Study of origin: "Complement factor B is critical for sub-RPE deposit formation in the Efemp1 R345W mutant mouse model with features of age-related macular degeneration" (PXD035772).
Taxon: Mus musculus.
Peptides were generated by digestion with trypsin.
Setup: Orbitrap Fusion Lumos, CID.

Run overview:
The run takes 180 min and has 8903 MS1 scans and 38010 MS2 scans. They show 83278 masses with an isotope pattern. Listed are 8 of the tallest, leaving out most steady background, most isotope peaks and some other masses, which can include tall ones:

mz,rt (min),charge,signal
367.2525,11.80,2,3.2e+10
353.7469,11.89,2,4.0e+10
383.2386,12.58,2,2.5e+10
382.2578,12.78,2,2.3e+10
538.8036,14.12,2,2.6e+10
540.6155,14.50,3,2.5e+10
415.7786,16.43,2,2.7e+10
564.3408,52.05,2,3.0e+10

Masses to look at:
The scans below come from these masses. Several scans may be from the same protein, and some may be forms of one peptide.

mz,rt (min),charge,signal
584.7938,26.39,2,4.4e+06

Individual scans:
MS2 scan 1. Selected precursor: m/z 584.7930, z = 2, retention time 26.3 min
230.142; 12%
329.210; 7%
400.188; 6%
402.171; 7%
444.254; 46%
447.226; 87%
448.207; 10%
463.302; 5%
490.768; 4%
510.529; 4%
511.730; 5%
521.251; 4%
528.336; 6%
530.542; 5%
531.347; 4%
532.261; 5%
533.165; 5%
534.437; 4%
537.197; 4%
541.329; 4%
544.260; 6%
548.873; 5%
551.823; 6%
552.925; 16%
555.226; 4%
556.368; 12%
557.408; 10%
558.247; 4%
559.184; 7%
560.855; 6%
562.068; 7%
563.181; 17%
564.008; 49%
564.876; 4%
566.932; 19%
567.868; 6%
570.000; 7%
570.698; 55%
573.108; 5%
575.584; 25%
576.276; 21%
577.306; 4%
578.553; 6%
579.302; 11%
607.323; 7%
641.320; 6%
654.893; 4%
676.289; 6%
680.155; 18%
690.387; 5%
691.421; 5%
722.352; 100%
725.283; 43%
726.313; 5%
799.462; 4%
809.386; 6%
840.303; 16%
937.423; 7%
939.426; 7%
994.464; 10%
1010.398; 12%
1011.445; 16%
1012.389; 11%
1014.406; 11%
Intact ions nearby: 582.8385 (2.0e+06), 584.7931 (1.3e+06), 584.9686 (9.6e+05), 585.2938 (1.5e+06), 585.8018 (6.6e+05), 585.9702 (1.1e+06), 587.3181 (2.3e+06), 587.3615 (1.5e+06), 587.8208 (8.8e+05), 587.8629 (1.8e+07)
Explained peaks: b2 = 444.25 | y4 = 447.23 | y5-H2O = 544.26 | p-NH3^2 = 576.28 | b3 = 607.32 | b4 = 722.35 | b5 = 809.39 | b6 = 937.42 | b7 = 994.46
Peptide matches: {"[+229.1629]-VDYDSQGR": 0.99}
Source protein: Teneurin-3 (Tenm3, Q9WTS6)

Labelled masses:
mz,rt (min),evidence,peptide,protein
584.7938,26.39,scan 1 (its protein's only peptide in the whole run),[+229.1629]-VDYDSQGR,Tenm3 (rests on one peptide)